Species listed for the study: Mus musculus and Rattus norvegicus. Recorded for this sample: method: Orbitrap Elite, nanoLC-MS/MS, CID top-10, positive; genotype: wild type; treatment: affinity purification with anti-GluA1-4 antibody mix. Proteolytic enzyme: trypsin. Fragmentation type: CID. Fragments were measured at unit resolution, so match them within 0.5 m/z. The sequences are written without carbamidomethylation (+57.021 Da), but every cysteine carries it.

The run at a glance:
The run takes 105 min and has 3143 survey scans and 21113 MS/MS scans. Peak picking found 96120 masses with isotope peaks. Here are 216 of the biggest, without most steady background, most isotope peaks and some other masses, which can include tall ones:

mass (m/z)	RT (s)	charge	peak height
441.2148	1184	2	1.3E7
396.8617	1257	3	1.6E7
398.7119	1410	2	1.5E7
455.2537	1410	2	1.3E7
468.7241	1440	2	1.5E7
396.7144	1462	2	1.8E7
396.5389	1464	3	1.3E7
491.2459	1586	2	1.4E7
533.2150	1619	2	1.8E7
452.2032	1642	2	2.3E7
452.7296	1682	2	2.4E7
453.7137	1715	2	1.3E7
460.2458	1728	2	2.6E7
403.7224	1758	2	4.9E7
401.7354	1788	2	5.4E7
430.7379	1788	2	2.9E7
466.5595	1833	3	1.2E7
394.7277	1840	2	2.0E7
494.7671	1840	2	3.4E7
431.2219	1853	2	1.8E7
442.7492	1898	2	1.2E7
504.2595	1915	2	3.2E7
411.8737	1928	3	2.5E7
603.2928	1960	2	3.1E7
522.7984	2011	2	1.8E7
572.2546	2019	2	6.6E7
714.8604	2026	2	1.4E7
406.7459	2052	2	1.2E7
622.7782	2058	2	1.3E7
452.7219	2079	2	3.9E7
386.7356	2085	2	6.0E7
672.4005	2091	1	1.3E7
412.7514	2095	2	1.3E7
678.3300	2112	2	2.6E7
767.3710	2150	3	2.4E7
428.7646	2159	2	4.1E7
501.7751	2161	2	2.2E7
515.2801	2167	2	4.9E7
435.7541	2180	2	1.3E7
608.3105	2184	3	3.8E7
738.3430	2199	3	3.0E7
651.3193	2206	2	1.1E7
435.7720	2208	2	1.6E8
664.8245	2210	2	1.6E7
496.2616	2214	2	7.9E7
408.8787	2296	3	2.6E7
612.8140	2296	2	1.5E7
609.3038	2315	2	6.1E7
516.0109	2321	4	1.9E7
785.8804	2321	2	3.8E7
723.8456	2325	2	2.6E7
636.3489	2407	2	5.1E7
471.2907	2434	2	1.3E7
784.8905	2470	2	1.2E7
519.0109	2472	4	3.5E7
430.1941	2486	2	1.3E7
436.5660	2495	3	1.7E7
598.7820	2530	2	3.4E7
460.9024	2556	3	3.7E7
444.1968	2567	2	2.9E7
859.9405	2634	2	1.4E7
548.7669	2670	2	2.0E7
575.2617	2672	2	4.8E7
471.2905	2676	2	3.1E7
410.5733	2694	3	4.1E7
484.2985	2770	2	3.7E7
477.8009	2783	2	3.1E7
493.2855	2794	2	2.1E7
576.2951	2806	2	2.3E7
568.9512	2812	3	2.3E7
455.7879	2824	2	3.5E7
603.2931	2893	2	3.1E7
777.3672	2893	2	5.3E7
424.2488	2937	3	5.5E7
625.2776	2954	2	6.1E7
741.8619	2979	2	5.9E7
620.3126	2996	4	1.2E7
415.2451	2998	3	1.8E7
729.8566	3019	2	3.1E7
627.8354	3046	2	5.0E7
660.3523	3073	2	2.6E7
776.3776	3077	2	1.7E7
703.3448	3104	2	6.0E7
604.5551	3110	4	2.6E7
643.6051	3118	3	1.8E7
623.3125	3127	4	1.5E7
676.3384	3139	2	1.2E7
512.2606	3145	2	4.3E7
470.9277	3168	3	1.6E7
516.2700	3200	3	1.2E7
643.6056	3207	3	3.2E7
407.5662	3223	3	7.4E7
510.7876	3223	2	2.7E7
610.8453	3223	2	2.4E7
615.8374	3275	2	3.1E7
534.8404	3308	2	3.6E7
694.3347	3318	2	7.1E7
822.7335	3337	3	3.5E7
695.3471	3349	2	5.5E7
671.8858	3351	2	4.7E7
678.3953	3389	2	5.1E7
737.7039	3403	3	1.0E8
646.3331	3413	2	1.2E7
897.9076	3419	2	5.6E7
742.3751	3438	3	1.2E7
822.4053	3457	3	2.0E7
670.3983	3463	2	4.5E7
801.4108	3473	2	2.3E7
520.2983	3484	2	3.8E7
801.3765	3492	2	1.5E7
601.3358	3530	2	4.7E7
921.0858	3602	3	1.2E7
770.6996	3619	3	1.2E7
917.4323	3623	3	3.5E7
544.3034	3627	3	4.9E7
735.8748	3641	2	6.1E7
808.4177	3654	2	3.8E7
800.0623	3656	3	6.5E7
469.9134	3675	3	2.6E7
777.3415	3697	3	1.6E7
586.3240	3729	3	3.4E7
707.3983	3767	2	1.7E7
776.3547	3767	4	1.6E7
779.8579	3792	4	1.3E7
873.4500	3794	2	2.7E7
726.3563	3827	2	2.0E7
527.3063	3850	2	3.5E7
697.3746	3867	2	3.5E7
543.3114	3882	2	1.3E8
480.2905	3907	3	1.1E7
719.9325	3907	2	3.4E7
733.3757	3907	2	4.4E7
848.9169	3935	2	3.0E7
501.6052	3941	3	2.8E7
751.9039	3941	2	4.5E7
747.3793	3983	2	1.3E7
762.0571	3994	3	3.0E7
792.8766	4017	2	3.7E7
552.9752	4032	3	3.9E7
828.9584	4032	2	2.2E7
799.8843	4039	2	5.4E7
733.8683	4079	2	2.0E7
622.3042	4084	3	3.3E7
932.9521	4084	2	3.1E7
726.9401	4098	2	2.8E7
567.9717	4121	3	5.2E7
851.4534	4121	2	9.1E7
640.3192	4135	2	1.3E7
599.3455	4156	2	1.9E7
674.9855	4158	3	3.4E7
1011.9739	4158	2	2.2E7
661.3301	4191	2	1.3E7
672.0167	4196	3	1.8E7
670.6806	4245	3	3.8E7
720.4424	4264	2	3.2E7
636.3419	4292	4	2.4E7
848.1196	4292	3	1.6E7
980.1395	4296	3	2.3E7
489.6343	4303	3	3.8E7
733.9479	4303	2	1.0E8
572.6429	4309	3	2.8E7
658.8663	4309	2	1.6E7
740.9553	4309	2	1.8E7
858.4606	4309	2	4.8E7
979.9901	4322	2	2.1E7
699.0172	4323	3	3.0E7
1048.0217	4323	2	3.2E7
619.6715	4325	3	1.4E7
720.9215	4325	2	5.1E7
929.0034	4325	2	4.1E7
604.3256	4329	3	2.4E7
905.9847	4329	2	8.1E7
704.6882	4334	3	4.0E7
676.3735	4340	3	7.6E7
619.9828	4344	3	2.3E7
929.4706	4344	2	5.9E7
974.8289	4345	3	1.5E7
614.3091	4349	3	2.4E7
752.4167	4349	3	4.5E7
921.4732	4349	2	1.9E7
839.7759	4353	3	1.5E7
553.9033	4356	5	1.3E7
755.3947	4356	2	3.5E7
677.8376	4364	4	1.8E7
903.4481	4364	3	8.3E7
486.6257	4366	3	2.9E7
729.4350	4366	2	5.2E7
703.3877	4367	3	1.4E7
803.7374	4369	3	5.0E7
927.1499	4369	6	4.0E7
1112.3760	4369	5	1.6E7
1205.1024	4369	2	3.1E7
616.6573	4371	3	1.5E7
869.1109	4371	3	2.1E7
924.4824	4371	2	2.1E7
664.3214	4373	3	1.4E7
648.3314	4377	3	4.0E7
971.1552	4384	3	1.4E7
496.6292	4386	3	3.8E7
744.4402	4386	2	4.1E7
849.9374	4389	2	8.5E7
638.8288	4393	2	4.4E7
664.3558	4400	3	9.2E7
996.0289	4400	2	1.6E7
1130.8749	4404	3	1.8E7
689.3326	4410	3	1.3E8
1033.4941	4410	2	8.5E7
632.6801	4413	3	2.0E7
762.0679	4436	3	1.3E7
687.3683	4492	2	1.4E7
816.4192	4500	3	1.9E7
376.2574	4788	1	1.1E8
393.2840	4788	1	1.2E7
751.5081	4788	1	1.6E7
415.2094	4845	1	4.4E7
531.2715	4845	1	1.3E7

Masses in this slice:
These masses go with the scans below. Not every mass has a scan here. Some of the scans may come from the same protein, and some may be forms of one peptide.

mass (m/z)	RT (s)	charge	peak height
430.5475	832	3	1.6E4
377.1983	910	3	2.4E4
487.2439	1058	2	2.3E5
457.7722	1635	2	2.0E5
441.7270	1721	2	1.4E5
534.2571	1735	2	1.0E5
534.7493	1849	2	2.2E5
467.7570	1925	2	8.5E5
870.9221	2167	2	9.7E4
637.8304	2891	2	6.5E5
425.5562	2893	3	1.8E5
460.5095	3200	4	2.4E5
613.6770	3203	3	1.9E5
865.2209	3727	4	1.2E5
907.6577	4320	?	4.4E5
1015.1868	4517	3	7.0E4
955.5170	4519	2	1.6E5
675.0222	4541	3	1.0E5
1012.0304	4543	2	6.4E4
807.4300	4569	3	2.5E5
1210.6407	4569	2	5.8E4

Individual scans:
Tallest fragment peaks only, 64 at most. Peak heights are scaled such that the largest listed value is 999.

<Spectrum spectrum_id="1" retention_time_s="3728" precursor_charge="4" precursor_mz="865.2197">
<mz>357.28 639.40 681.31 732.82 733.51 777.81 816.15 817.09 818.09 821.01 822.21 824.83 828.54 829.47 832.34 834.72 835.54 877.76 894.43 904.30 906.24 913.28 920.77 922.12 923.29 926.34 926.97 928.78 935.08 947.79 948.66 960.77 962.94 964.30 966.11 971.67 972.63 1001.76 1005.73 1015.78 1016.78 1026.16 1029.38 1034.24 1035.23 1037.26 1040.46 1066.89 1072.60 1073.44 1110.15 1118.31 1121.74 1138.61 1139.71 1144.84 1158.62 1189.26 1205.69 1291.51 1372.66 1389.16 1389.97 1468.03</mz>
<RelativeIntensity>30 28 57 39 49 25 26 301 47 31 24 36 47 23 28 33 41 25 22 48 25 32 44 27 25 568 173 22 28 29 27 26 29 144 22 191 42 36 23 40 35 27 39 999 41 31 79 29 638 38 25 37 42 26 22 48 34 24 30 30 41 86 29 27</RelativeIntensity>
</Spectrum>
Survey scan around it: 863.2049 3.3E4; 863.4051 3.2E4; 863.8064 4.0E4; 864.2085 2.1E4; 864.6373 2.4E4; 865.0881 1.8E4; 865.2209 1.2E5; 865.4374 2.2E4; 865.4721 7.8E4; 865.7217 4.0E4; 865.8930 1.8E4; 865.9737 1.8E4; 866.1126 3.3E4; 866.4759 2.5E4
Best hit: NQDPIIPVPLKGQDPLVPAPTKDQGPTAPDPLK with an M+1 precursor 0.80 / NQDPIIPVPLKGQ[Deamidated]DPLVPAPTKDQGPTAPDPLK 0.05
Protein: Microtubule-associated protein 6 (Map6, Q7TSJ2)
Peak identities (top candidate): 1034.24 -> y_30^3 or b_30^3; 1072.60 -> y_31^3; 926.34 -> y_27^3; 817.09 -> y_16^2; 971.67 -> y_19^2; 964.30 -> y_28^3; 1389.16 -> y_27^2; 681.31 -> b_6; 357.28 -> y_3; 1138.61 -> y_11; 1139.71 -> y_11 13C

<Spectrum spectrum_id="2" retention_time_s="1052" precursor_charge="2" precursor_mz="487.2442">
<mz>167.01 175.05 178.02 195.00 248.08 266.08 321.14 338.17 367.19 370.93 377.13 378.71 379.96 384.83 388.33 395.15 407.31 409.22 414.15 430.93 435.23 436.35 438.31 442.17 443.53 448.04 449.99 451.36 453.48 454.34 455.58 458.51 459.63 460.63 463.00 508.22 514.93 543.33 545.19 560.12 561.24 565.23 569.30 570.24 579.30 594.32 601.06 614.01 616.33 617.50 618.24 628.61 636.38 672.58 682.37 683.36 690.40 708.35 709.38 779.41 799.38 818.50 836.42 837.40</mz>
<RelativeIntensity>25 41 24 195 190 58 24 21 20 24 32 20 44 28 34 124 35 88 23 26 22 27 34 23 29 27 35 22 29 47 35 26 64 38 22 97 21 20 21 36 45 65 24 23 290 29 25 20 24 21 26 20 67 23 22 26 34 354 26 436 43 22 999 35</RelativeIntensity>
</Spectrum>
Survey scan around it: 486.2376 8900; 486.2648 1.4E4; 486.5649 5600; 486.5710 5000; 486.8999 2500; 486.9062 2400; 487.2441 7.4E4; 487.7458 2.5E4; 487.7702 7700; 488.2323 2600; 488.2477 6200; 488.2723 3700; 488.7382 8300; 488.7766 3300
Best hit: HGAEAVAYR 0.99
Protein: Centrosomal protein of 170 kDa protein B (Cep170b, Q80U49)
Peak identities: 836.42 -> y_8; 779.41 -> y_7; 708.35 -> y_6; 579.30 -> y_5; 195.00 -> b_2; 248.08 -> b_3-H2O; 395.15 -> b_4; 508.22 -> y_4; 409.22 -> y_3; 636.38 -> b_7; 565.23 -> b_6; 266.08 -> b_3; 799.38 -> b_8; 175.05 -> y_1; 837.40 -> y_8 13C; 690.40 -> y_6-H2O; 377.13 -> b_4-H2O; 709.38 -> y_6 13C; 618.24 -> b_7-H2O; 167.01 -> a_2; 321.14 -> y_2-NH3; 818.50 -> y_8-H2O; 338.17 -> y_2; 367.19 -> a_4

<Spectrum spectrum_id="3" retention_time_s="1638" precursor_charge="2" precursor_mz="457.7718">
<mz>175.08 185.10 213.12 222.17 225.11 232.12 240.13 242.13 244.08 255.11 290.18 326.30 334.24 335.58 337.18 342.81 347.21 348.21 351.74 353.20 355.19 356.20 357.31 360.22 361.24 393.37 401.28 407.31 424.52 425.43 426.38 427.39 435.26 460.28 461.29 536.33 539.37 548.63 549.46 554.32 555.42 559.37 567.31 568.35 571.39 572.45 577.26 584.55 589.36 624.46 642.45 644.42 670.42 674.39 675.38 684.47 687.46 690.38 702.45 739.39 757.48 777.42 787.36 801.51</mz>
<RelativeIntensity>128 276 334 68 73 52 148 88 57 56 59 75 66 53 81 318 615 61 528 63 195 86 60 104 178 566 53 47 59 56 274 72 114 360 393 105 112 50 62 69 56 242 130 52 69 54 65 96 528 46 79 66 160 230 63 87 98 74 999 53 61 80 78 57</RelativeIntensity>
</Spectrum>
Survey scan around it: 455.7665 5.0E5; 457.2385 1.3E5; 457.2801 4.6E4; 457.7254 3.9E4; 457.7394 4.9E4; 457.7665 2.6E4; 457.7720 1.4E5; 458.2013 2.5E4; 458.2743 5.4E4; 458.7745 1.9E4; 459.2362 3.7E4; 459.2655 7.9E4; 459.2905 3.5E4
Best hit: LVIQTQGR 0.99
Protein: Protein furry homolog (Fry, E9Q8I9)
Peak identities: 702.45 -> y_6; 589.36 -> y_5; 351.74 -> y_6^2; 461.29 -> y_4; 213.12 -> b_2; 185.10 -> a_2; 426.38 -> a_4; 175.08 -> y_1; 360.22 -> y_3; 684.47 -> y_6-H2O; 326.30 -> b_3; 571.39 -> y_5-H2O; 801.51 -> y_7; 555.42 -> b_5; 401.28 -> y_7^2; 232.12 -> y_2

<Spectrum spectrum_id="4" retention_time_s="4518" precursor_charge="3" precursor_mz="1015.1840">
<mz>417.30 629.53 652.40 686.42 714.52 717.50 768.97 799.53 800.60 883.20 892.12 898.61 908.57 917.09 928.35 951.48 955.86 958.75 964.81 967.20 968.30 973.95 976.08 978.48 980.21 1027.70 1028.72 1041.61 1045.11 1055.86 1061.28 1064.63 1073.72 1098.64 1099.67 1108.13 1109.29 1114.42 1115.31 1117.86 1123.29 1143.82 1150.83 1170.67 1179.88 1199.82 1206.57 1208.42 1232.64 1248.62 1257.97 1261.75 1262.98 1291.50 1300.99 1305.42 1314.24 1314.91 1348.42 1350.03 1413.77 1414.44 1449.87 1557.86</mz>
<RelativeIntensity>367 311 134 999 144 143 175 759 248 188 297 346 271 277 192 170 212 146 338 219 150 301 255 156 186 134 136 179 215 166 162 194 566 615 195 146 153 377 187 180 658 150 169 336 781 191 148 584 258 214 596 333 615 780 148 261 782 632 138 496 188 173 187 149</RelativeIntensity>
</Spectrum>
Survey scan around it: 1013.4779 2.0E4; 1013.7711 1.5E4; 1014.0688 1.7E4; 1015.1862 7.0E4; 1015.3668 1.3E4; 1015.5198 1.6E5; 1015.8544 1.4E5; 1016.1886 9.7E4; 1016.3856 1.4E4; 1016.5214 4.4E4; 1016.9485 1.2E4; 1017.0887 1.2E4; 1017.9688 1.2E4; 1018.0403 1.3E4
Best hit: EGYLGPNTGNMHIVADLYAEVIGVLAQAK 0.99
Protein: Protein furry homolog (Fry, E9Q8I9)
Peak identities: 686.42 -> y_7; 1314.24 -> b_25^2; 1179.88 -> b_22^2; 1291.50 -> y_25^2; 799.53 -> y_8; 1123.29 -> b_21^2; 1262.98 -> y_24^2; 1098.64 -> y_11; 1257.97 -> b_24^2; 1208.42 -> b_23^2; 1073.72 -> b_20^2; 1350.03 -> b_26^2; 417.30 -> y_4; 898.61 -> y_9; 1170.67 -> b_22-H2O^2; 1261.75 -> y_12; 629.53 -> y_6; 973.95 -> b_18^2; 892.12 -> b_17^2; 1305.42 -> b_25-H2O^2; 800.60 -> y_8 13C; 1248.62 -> b_24-H2O^2; 955.86 -> y_18^2; 1099.67 -> y_11 13C; 1064.63 -> b_20-H2O^2; 1413.77 -> b_27^2; 768.97 -> b_15-H2O^2; 1027.70 -> y_10

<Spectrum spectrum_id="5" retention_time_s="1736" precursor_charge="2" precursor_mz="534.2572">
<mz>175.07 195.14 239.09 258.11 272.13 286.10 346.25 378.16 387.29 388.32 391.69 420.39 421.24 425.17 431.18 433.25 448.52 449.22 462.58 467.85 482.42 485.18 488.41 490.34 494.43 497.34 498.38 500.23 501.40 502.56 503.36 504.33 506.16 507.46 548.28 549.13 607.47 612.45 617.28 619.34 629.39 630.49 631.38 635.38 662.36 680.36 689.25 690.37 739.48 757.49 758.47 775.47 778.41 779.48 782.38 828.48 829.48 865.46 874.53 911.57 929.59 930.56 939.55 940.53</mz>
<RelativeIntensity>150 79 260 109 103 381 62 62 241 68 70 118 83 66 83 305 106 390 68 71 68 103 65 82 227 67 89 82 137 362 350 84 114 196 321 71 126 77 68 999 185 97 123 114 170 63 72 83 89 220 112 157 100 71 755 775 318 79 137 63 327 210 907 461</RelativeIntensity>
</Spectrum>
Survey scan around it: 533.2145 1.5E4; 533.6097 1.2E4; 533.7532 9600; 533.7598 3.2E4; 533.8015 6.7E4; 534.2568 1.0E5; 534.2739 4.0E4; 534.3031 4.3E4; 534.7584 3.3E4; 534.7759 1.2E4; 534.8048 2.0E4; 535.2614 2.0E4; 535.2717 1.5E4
Best hit: DGLYVSSNGR 0.99
Protein: Centrosomal protein of 170 kDa protein B (Cep170b, Q80U49)
Peak identities: 619.34 -> y_6; 782.38 -> y_7; 449.22 -> b_4; 286.10 -> b_3; 548.28 -> b_5; 433.25 -> y_4; 175.07 -> y_1; 635.38 -> b_6; 258.11 -> a_3; 448.52 -> y_8^2; 431.18 -> b_4-H2O; 865.46 -> a_9; 467.85 -> y_9-H2O^2; 549.13 -> b_5 13C; 391.69 -> y_7^2; 617.28 -> b_6-H2O; 346.25 -> y_3

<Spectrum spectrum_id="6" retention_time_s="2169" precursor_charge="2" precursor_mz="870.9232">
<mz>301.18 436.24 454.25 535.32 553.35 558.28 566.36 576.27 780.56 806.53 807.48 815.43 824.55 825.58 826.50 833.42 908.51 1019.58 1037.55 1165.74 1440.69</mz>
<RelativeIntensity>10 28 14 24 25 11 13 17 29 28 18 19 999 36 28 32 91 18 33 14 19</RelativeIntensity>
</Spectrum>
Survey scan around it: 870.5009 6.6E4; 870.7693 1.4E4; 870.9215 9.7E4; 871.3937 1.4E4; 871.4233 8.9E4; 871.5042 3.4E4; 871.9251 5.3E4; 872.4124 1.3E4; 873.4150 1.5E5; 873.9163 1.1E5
Best hit: [Gln->pyro-Glu]-QESFTKEPTSGPPAPGK 0.90
Protein: Centrosomal protein of 170 kDa protein B (Cep170b, Q80U49)
Peak identities: 908.51 -> y_10; 1037.55 -> y_11; 833.42 -> b_7; 806.53 -> y_16-H2O^2; 815.43 -> b_7-H2O; 1440.69 -> b_14; 1019.58 -> y_11-H2O; 576.27 -> b_5; 566.36 -> y_6; 558.28 -> b_5-H2O; 301.18 -> y_3

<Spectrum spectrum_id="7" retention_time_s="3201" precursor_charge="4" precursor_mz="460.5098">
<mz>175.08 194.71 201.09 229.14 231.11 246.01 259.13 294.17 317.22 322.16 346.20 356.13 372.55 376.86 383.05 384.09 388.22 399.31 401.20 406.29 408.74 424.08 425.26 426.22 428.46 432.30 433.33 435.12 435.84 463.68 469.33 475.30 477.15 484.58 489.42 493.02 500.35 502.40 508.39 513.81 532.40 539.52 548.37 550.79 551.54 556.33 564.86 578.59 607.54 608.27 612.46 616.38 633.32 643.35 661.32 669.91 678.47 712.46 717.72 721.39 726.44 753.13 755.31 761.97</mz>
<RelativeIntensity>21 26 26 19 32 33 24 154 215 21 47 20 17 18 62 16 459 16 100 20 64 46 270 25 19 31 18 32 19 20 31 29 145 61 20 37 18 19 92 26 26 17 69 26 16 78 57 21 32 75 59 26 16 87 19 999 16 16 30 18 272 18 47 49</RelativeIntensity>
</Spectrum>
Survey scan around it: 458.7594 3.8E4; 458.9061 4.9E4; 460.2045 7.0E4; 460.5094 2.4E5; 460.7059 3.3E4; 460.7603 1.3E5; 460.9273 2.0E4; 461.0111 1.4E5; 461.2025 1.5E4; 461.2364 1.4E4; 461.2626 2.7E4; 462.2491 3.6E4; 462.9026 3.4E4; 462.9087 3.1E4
Best hit: LPHISSHPLLQDLAAAR 0.99
Protein: Centrosomal protein of 170 kDa protein B (Cep170b, Q80U49)
Peak identities: 669.91 -> b_12^2; 388.22 -> y_4; 726.44 -> b_13^2 or y_7-H2O; 317.22 -> y_3; 477.15 -> y_9-H2O^2 or y_9-NH3^2; 508.39 -> b_14^3; 612.46 -> b_11^2; 761.97 -> b_14^2; 616.38 -> y_6; 175.08 -> y_1

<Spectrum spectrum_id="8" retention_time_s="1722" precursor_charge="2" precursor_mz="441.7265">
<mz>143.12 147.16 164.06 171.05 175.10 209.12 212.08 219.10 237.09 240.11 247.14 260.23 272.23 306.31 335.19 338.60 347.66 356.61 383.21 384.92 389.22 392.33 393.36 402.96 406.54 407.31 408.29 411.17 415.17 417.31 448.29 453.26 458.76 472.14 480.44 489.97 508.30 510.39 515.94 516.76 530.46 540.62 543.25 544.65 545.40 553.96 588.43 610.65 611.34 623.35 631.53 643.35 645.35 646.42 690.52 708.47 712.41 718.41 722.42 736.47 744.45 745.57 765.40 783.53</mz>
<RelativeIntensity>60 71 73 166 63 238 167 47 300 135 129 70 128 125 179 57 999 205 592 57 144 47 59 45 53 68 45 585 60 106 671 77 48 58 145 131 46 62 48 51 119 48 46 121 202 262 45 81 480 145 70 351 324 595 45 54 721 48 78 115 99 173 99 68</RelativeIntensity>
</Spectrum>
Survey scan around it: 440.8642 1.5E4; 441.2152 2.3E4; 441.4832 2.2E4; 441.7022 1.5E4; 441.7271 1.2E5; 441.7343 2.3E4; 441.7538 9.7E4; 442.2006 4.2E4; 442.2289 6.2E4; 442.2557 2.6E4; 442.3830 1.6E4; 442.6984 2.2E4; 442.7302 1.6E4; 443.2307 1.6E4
Best hit: VATYLCR 0.99
Protein: Protein furry homolog (Fry, E9Q8I9)
Peak identities: 712.41 -> y_5; 448.29 -> y_3; 611.34 -> y_4; 335.19 -> y_2; 171.05 -> b_2; 272.23 -> b_3; 306.31 -> y_4^2; 417.31 -> b_4-H2O; 765.40 -> y_6-H2O; 407.31 -> a_4; 783.53 -> y_6; 175.10 -> y_1; 143.12 -> a_2; 708.47 -> b_6; 392.33 -> y_6^2

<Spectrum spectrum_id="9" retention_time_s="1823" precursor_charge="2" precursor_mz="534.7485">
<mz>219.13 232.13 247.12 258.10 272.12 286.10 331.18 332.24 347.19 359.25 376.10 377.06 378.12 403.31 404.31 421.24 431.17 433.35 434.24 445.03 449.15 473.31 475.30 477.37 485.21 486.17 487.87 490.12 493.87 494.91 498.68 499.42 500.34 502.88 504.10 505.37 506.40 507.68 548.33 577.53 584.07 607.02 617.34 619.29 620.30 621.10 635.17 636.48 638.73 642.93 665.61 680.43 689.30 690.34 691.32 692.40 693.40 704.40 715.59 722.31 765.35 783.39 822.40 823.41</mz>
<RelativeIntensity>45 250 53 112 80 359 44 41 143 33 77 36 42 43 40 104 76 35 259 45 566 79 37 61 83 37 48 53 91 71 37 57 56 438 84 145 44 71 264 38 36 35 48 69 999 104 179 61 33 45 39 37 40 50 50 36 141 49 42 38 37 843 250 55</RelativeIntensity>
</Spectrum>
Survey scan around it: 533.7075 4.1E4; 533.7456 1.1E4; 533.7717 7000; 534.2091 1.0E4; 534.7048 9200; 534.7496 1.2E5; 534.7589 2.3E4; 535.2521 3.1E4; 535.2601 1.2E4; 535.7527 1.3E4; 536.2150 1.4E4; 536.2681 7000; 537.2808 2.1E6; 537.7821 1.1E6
Relative to scan 5, this peptide measures about 0.98 Da heavier. Shared peaks include scan 5's b_3, b_4, b_5 and b_6.
Best hit: DGLYVSSN[Deamidated]GR 0.99
Protein: Centrosomal protein of 170 kDa protein B (Cep170b, Q80U49)
Peak identities: 620.30 -> y_6; 783.39 -> y_7; 449.15 -> b_4; 286.10 -> b_3; 548.33 -> b_5; 434.24 -> y_4; 232.13 -> y_2; 635.17 -> b_6; 347.19 -> y_3; 258.10 -> a_3; 621.10 -> y_6 13C; 421.24 -> a_4; 431.17 -> b_4-H2O; 704.40 -> b_7-H2O; 617.34 -> b_6-H2O; 722.31 -> b_7; 765.35 -> y_7-H2O

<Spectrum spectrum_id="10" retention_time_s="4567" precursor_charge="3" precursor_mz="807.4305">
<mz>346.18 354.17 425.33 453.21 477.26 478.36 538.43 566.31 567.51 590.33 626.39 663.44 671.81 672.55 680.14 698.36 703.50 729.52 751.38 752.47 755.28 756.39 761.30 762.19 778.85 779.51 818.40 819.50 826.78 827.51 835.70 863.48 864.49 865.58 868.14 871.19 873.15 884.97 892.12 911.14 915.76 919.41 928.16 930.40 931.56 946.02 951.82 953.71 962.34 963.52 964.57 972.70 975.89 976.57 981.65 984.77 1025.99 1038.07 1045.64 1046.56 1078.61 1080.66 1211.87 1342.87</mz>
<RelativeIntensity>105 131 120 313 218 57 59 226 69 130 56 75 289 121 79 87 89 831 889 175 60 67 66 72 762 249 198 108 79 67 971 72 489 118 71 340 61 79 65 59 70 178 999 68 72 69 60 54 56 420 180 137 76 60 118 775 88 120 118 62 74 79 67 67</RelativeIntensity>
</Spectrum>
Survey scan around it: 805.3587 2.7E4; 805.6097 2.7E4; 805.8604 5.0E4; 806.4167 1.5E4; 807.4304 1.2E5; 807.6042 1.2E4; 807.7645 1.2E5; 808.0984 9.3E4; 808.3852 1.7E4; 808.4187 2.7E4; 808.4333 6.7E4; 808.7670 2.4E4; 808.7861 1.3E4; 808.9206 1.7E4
Best hit: [Gln->pyro-Glu]-QLEVINAIVDPSLNLDLLMGNR 0.99
Protein: Centrosomal protein of 170 kDa protein B (Cep170b, Q80U49)
Peak identities: 928.16 -> y_17^2; 835.70 -> y_15^2; 751.38 -> b_7; 729.52 -> y_13^2; 984.77 -> y_18^2; 778.85 -> y_14^2; 864.49 -> b_8; 963.52 -> b_9; 871.19 -> y_16^2; 453.21 -> b_4; 671.81 -> y_12^2; 566.31 -> b_5; 477.26 -> y_4; 818.40 -> y_7; 964.57 -> b_9 13C; 752.47 -> b_7 13C; 972.70 -> b_18^2; 354.17 -> b_3; 590.33 -> y_5; 425.33 -> a_4; 1038.07 -> b_19^2; 1045.64 -> y_9; 865.58 -> b_8 13C; 819.50 -> y_7 13C; 346.18 -> y_3; 703.50 -> y_6; 1078.61 -> b_10; 931.56 -> y_8; 1046.56 -> y_9 13C; 478.36 -> y_4 13C

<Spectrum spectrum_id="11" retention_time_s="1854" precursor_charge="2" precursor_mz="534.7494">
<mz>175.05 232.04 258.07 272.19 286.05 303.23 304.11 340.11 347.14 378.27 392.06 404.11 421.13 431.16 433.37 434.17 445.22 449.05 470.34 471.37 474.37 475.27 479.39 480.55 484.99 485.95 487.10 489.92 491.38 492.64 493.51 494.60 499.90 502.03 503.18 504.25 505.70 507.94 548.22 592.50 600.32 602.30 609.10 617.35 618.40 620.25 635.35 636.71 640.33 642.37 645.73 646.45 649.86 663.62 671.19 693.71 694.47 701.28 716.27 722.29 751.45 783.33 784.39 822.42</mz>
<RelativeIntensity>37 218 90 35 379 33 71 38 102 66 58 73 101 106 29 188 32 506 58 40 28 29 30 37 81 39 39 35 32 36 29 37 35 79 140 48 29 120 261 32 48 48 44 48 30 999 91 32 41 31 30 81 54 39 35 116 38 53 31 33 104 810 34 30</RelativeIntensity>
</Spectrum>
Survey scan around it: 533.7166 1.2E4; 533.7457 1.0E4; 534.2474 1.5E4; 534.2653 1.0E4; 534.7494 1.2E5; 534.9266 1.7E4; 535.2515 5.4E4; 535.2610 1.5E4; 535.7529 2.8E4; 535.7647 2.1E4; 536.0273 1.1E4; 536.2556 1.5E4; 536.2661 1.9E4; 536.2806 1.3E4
Same precursor as scan 9. The peaks in common include that scan's b_5, b_6, b_7, y_2, y_3, y_4, y_6 and y_7.
Best hit: DGLYVSSN[Deamidated]GR 0.99
Protein: Centrosomal protein of 170 kDa protein B (Cep170b, Q80U49)
Peak identities: 620.25 -> y_6; 783.33 -> y_7; 449.05 -> b_4 or y_8^2; 286.05 -> b_3; 548.22 -> b_5; 232.04 -> y_2; 434.17 -> y_4; 503.18 -> y_5-H2O; 431.16 -> b_4-H2O; 347.14 -> y_3; 421.13 -> a_4; 635.35 -> b_6; 258.07 -> a_3; 602.30 -> y_6-H2O; 175.05 -> y_1; 784.39 -> y_7 13C; 722.29 -> b_7

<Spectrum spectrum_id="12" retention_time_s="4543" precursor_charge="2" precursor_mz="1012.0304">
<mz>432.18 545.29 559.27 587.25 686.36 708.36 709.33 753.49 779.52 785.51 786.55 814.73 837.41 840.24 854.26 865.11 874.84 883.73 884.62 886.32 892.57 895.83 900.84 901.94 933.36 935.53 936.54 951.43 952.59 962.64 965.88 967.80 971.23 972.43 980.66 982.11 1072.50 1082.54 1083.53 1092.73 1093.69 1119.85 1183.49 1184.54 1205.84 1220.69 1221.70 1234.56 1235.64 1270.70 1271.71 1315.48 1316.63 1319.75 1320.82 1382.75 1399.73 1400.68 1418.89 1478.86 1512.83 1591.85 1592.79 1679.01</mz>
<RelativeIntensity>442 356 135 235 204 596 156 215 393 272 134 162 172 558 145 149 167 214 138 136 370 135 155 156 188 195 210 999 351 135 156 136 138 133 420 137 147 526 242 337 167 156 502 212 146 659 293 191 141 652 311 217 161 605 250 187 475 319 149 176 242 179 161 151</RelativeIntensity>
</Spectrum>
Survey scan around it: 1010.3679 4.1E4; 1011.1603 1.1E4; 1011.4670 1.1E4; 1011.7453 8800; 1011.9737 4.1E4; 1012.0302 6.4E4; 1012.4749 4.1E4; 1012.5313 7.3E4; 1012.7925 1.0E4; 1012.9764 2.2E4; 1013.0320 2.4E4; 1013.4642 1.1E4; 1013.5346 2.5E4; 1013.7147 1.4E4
Best hit: EQSPYVVQSIISLIMGMK 0.90
Protein: Protein furry homolog (Fry, E9Q8I9)
Peak identities: 1220.69 -> y_11; 1319.75 -> y_12; 840.24 -> y_15^2; 779.52 -> y_7; 892.57 -> y_8; 1092.73 -> y_10; 1221.70 -> y_11 13C; 785.51 -> b_7-H2O; 1320.82 -> y_12 13C; 587.25 -> b_5-H2O; 883.73 -> y_16^2; 686.36 -> b_6-H2O; 1093.69 -> y_10 13C; 1679.01 -> y_15; 1418.89 -> y_13; 786.55 -> b_7-H2O 13C

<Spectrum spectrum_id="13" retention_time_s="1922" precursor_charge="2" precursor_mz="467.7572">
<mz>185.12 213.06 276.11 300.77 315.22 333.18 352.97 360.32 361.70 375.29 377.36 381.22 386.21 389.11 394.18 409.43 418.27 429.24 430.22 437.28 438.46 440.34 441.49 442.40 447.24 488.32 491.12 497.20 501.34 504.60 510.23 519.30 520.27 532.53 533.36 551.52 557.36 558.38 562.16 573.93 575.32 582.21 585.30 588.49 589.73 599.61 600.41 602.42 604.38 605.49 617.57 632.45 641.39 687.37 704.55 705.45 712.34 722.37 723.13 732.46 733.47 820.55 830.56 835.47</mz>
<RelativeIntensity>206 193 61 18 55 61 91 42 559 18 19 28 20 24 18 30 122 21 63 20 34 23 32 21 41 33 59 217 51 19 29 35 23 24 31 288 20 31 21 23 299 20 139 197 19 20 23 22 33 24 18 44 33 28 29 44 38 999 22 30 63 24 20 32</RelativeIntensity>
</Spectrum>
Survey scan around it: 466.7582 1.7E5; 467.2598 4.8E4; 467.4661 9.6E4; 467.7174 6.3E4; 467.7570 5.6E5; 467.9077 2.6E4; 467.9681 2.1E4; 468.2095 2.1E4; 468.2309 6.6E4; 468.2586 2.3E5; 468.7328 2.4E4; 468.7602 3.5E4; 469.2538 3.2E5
Best hit: VLFQNTGR 0.99
Protein: Centrosomal protein of 170 kDa protein B (Cep170b, Q80U49)
Peak identities: 722.37 -> y_6; 361.70 -> y_6^2; 575.32 -> y_5; 185.12 -> a_2; 213.06 -> b_2; 585.30 -> b_5-NH3; 418.27 -> y_7^2; 352.97 -> y_6-H2O^2; 430.22 -> y_4-NH3; 333.18 -> y_3; 315.22 -> y_3-H2O; 360.32 -> b_3; 447.24 -> y_4; 488.32 -> b_4; 835.47 -> y_7; 732.46 -> a_7; 602.42 -> b_5; 429.24 -> y_4-H2O

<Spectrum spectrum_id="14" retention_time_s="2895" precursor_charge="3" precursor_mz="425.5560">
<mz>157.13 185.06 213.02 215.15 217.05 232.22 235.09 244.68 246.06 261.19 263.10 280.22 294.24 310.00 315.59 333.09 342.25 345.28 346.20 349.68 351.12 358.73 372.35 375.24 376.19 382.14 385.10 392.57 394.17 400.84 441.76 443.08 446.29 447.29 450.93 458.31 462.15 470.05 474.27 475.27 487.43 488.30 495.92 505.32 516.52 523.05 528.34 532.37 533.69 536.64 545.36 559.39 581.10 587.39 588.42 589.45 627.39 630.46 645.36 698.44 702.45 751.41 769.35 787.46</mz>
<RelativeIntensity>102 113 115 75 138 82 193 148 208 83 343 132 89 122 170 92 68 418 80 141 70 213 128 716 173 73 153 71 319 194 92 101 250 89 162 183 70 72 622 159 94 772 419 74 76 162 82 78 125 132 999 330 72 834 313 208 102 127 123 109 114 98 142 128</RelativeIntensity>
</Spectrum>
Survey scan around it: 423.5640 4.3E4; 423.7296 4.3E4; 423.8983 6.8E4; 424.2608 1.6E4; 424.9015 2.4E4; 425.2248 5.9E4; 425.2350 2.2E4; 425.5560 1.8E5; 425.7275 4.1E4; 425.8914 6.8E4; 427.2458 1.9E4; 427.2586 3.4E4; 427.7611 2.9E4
Best hit: ETETALAALEAR 0.99
Protein: Centrosomal protein of 170 kDa protein B (Cep170b, Q80U49)
Peak identities: 488.30 -> y_4; 375.24 -> y_3; 559.39 -> y_5; 394.17 -> b_8^2; 358.73 -> b_7^2; 246.06 -> y_2; 458.31 -> y_9^2; 376.19 -> y_3 13C; 523.05 -> y_10^2; 450.93 -> b_9^2; 372.35 -> y_7^2; 787.46 -> b_8; 630.46 -> y_6; 645.36 -> b_6; 213.02 -> b_2-H2O; 157.13 -> y_1-H2O; 532.37 -> b_5; 342.25 -> b_3-H2O

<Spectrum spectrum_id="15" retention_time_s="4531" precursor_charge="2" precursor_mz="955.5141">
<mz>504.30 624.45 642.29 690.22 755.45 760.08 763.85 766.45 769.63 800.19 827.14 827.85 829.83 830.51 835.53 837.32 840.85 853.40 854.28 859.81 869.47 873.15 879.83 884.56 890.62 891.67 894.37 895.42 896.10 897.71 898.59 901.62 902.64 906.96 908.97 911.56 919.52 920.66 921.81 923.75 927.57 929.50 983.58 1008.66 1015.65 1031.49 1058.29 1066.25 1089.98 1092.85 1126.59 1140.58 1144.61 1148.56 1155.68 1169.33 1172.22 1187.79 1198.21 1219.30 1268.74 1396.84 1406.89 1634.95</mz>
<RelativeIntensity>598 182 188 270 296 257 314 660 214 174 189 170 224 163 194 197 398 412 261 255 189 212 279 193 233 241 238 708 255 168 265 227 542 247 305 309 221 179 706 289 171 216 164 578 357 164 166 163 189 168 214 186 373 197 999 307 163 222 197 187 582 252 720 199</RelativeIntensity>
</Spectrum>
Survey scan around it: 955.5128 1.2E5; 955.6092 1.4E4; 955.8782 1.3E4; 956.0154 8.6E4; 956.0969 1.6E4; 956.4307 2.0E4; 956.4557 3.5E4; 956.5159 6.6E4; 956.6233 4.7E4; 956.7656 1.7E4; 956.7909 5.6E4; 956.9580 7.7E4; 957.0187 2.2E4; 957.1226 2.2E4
Best hit: DTLALGALFLEYVDLTR 0.99
Protein: Protein furry homolog (Fry, E9Q8I9)
Peak identities: 1155.68 -> y_9; 1406.89 -> b_13; 895.42 -> y_7; 766.45 -> y_6; 504.30 -> y_4; 1268.74 -> y_10; 1008.66 -> y_8; 902.64 -> b_9; 1144.61 -> b_11; 1015.65 -> b_10; 755.45 -> b_8; 1396.84 -> y_12; 1126.59 -> b_11-H2O; 1634.95 -> b_15; 884.56 -> b_9-H2O; 642.29 -> b_7; 624.45 -> b_7-H2O

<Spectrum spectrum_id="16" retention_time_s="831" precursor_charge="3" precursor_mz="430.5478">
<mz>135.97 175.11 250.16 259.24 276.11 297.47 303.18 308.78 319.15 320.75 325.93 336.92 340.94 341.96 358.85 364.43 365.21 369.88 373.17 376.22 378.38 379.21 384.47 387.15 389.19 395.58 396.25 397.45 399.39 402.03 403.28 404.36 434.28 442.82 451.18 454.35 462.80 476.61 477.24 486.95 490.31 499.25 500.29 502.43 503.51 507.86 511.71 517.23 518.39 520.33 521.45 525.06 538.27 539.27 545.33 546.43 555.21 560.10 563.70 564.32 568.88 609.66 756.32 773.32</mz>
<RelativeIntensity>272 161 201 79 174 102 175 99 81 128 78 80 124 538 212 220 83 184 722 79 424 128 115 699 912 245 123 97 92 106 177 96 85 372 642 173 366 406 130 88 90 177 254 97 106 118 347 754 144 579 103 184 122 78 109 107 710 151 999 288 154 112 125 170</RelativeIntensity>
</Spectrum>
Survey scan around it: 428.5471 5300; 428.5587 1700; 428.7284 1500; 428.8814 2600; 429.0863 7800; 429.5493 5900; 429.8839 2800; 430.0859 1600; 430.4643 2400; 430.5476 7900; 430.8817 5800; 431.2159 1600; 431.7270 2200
Best hit: YSDRNHQITR 0.99
Protein: Protein furry homolog (Fry, E9Q8I9)
Peak identities: 563.70 -> y_9^2; 389.19 -> y_3; 517.23 -> y_4; 387.15 -> b_6^2; 451.18 -> b_7^2; 520.33 -> y_8^2; 378.38 -> b_6-H2O^2; 462.80 -> y_7^2; 500.29 -> y_4-NH3; 276.11 -> y_2; 773.32 -> b_6; 175.11 -> y_1; 518.39 -> y_4 13C; 507.86 -> b_8^2

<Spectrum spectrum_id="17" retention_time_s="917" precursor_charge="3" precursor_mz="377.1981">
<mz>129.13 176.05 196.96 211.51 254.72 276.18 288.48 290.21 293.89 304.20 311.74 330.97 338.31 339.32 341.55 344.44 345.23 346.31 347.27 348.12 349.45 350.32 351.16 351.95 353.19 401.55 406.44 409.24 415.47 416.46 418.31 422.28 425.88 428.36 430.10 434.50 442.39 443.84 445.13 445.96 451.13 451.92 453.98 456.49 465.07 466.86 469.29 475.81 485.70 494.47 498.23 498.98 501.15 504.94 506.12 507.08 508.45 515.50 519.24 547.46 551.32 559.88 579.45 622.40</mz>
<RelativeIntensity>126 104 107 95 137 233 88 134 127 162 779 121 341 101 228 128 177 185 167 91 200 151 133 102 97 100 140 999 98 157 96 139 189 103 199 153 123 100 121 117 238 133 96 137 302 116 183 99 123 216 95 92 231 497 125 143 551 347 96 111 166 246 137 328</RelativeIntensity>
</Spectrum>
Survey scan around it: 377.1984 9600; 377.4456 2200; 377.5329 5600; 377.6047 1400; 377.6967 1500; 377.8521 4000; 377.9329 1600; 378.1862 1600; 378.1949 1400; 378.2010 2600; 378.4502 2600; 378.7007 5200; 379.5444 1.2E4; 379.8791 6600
Against scan 2, the neutral mass is about 156.10 Da heavier. Recurring here: scan 2's y_2, y_3, y_4 and y_5. Shifted by that mass: that scan's b_3 to 422.28 (b_4 here), b_4 to 551.32 (b_5 here).
Best hit: RHGAEAVAYR 0.98
Protein: Centrosomal protein of 170 kDa protein B (Cep170b, Q80U49)
Peak identities: 409.24 -> y_3; 311.74 -> b_6^2; 508.45 -> y_4; 338.31 -> y_2; 622.40 -> b_6; 276.18 -> b_5^2 or b_2-H2O; 551.32 -> b_5; 422.28 -> b_4; 579.45 -> y_5; 290.21 -> y_5^2

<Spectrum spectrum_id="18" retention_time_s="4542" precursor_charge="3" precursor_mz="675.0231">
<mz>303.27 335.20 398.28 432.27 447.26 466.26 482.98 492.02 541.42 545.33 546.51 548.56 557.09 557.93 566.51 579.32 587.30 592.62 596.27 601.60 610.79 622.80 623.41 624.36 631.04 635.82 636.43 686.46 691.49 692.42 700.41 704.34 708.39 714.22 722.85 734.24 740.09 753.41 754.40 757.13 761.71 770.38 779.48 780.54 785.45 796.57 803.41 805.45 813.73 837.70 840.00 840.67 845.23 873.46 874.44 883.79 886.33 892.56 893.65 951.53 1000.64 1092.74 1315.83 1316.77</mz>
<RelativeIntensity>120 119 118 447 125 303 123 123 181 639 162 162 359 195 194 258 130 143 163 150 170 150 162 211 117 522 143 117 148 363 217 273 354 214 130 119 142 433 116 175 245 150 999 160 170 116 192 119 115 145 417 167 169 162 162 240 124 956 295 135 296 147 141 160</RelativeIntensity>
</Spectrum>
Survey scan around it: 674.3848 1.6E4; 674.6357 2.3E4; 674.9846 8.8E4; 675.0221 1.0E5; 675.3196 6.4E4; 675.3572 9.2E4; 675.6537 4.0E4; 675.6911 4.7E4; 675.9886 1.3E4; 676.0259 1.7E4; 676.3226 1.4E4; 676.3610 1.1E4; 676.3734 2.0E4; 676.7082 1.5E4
The same neutral mass as scan 12, at another charge and at about the same time. The peaks in common include that scan's y_7, y_8, y_10, y_15^2 and y_16^2.
Best hit: EQSPYVVQSIISLIMGMK 0.99
Protein: Protein furry homolog (Fry, E9Q8I9)
Peak identities: 779.48 -> y_7; 892.56 -> y_8; 840.00 -> y_15^2; 692.42 -> y_6; 466.26 -> y_4; 893.65 -> y_8 13C; 704.34 -> b_6; 579.32 -> y_5; 883.79 -> y_16^2; 566.51 -> b_10^2; 803.41 -> b_7; 610.79 -> y_11^2; 785.45 -> b_7-H2O; 845.23 -> b_15^2; 873.46 -> b_16^2; 780.54 -> y_7 13C; 622.80 -> b_11^2; 1092.74 -> y_10; 587.30 -> b_5-H2O; 722.85 -> b_13^2; 335.20 -> y_3

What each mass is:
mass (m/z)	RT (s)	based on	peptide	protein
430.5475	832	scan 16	YSDRNHQITR	Fry
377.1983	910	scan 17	RHGAEAVAYR	Cep170b
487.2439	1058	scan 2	HGAEAVAYR	Cep170b
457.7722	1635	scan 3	LVIQTQGR	Fry
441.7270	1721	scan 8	VATYLCR	Fry
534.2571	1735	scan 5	DGLYVSSNGR	Cep170b
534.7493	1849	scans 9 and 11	DGLYVSSN[Deamidated]GR	Cep170b
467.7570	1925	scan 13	VLFQNTGR	Cep170b
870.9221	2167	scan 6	[Gln->pyro-Glu]-QESFTKEPTSGPPAPGK	Cep170b
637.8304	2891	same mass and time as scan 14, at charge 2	ETETALAALEAR	Cep170b
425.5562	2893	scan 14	ETETALAALEAR	Cep170b
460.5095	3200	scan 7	LPHISSHPLLQDLAAAR	Cep170b
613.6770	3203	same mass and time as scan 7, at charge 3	LPHISSHPLLQDLAAAR	Cep170b
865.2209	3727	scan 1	NQDPIIPVPLKGQDPLVPAPTKDQGPTAPDPLK with an M+1 precursor (modification uncertain)	Map6
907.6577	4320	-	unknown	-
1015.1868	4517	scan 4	EGYLGPNTGNMHIVADLYAEVIGVLAQAK	Fry
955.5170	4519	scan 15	DTLALGALFLEYVDLTR	Fry
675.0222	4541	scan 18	EQSPYVVQSIISLIMGMK	Fry
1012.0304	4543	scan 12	EQSPYVVQSIISLIMGMK	Fry
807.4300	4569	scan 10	[Gln->pyro-Glu]-QLEVINAIVDPSLNLDLLMGNR	Cep170b
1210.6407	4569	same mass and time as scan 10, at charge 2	[Gln->pyro-Glu]-QLEVINAIVDPSLNLDLLMGNR	Cep170b

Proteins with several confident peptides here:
- Scans 2, 5, 6, 7, 9, 10, 11, 13, 14 and 17: 8 peptides of Centrosomal protein of 170 kDa protein B (Cep170b, Q80U49). These scans cover residues 154-163, 824-833, 860-893, 910-921, 1445-1452 and 1490-1511 of its 1574 residues.
- Scans 3, 4, 8, 12, 15, 16 and 18: 6 peptides of Protein furry homolog (Fry, E9Q8I9). These scans cover residues 211-239, 258-275, 698-705, 1057-1073, 1144-1153 and 1478-1484 of its 3020 residues.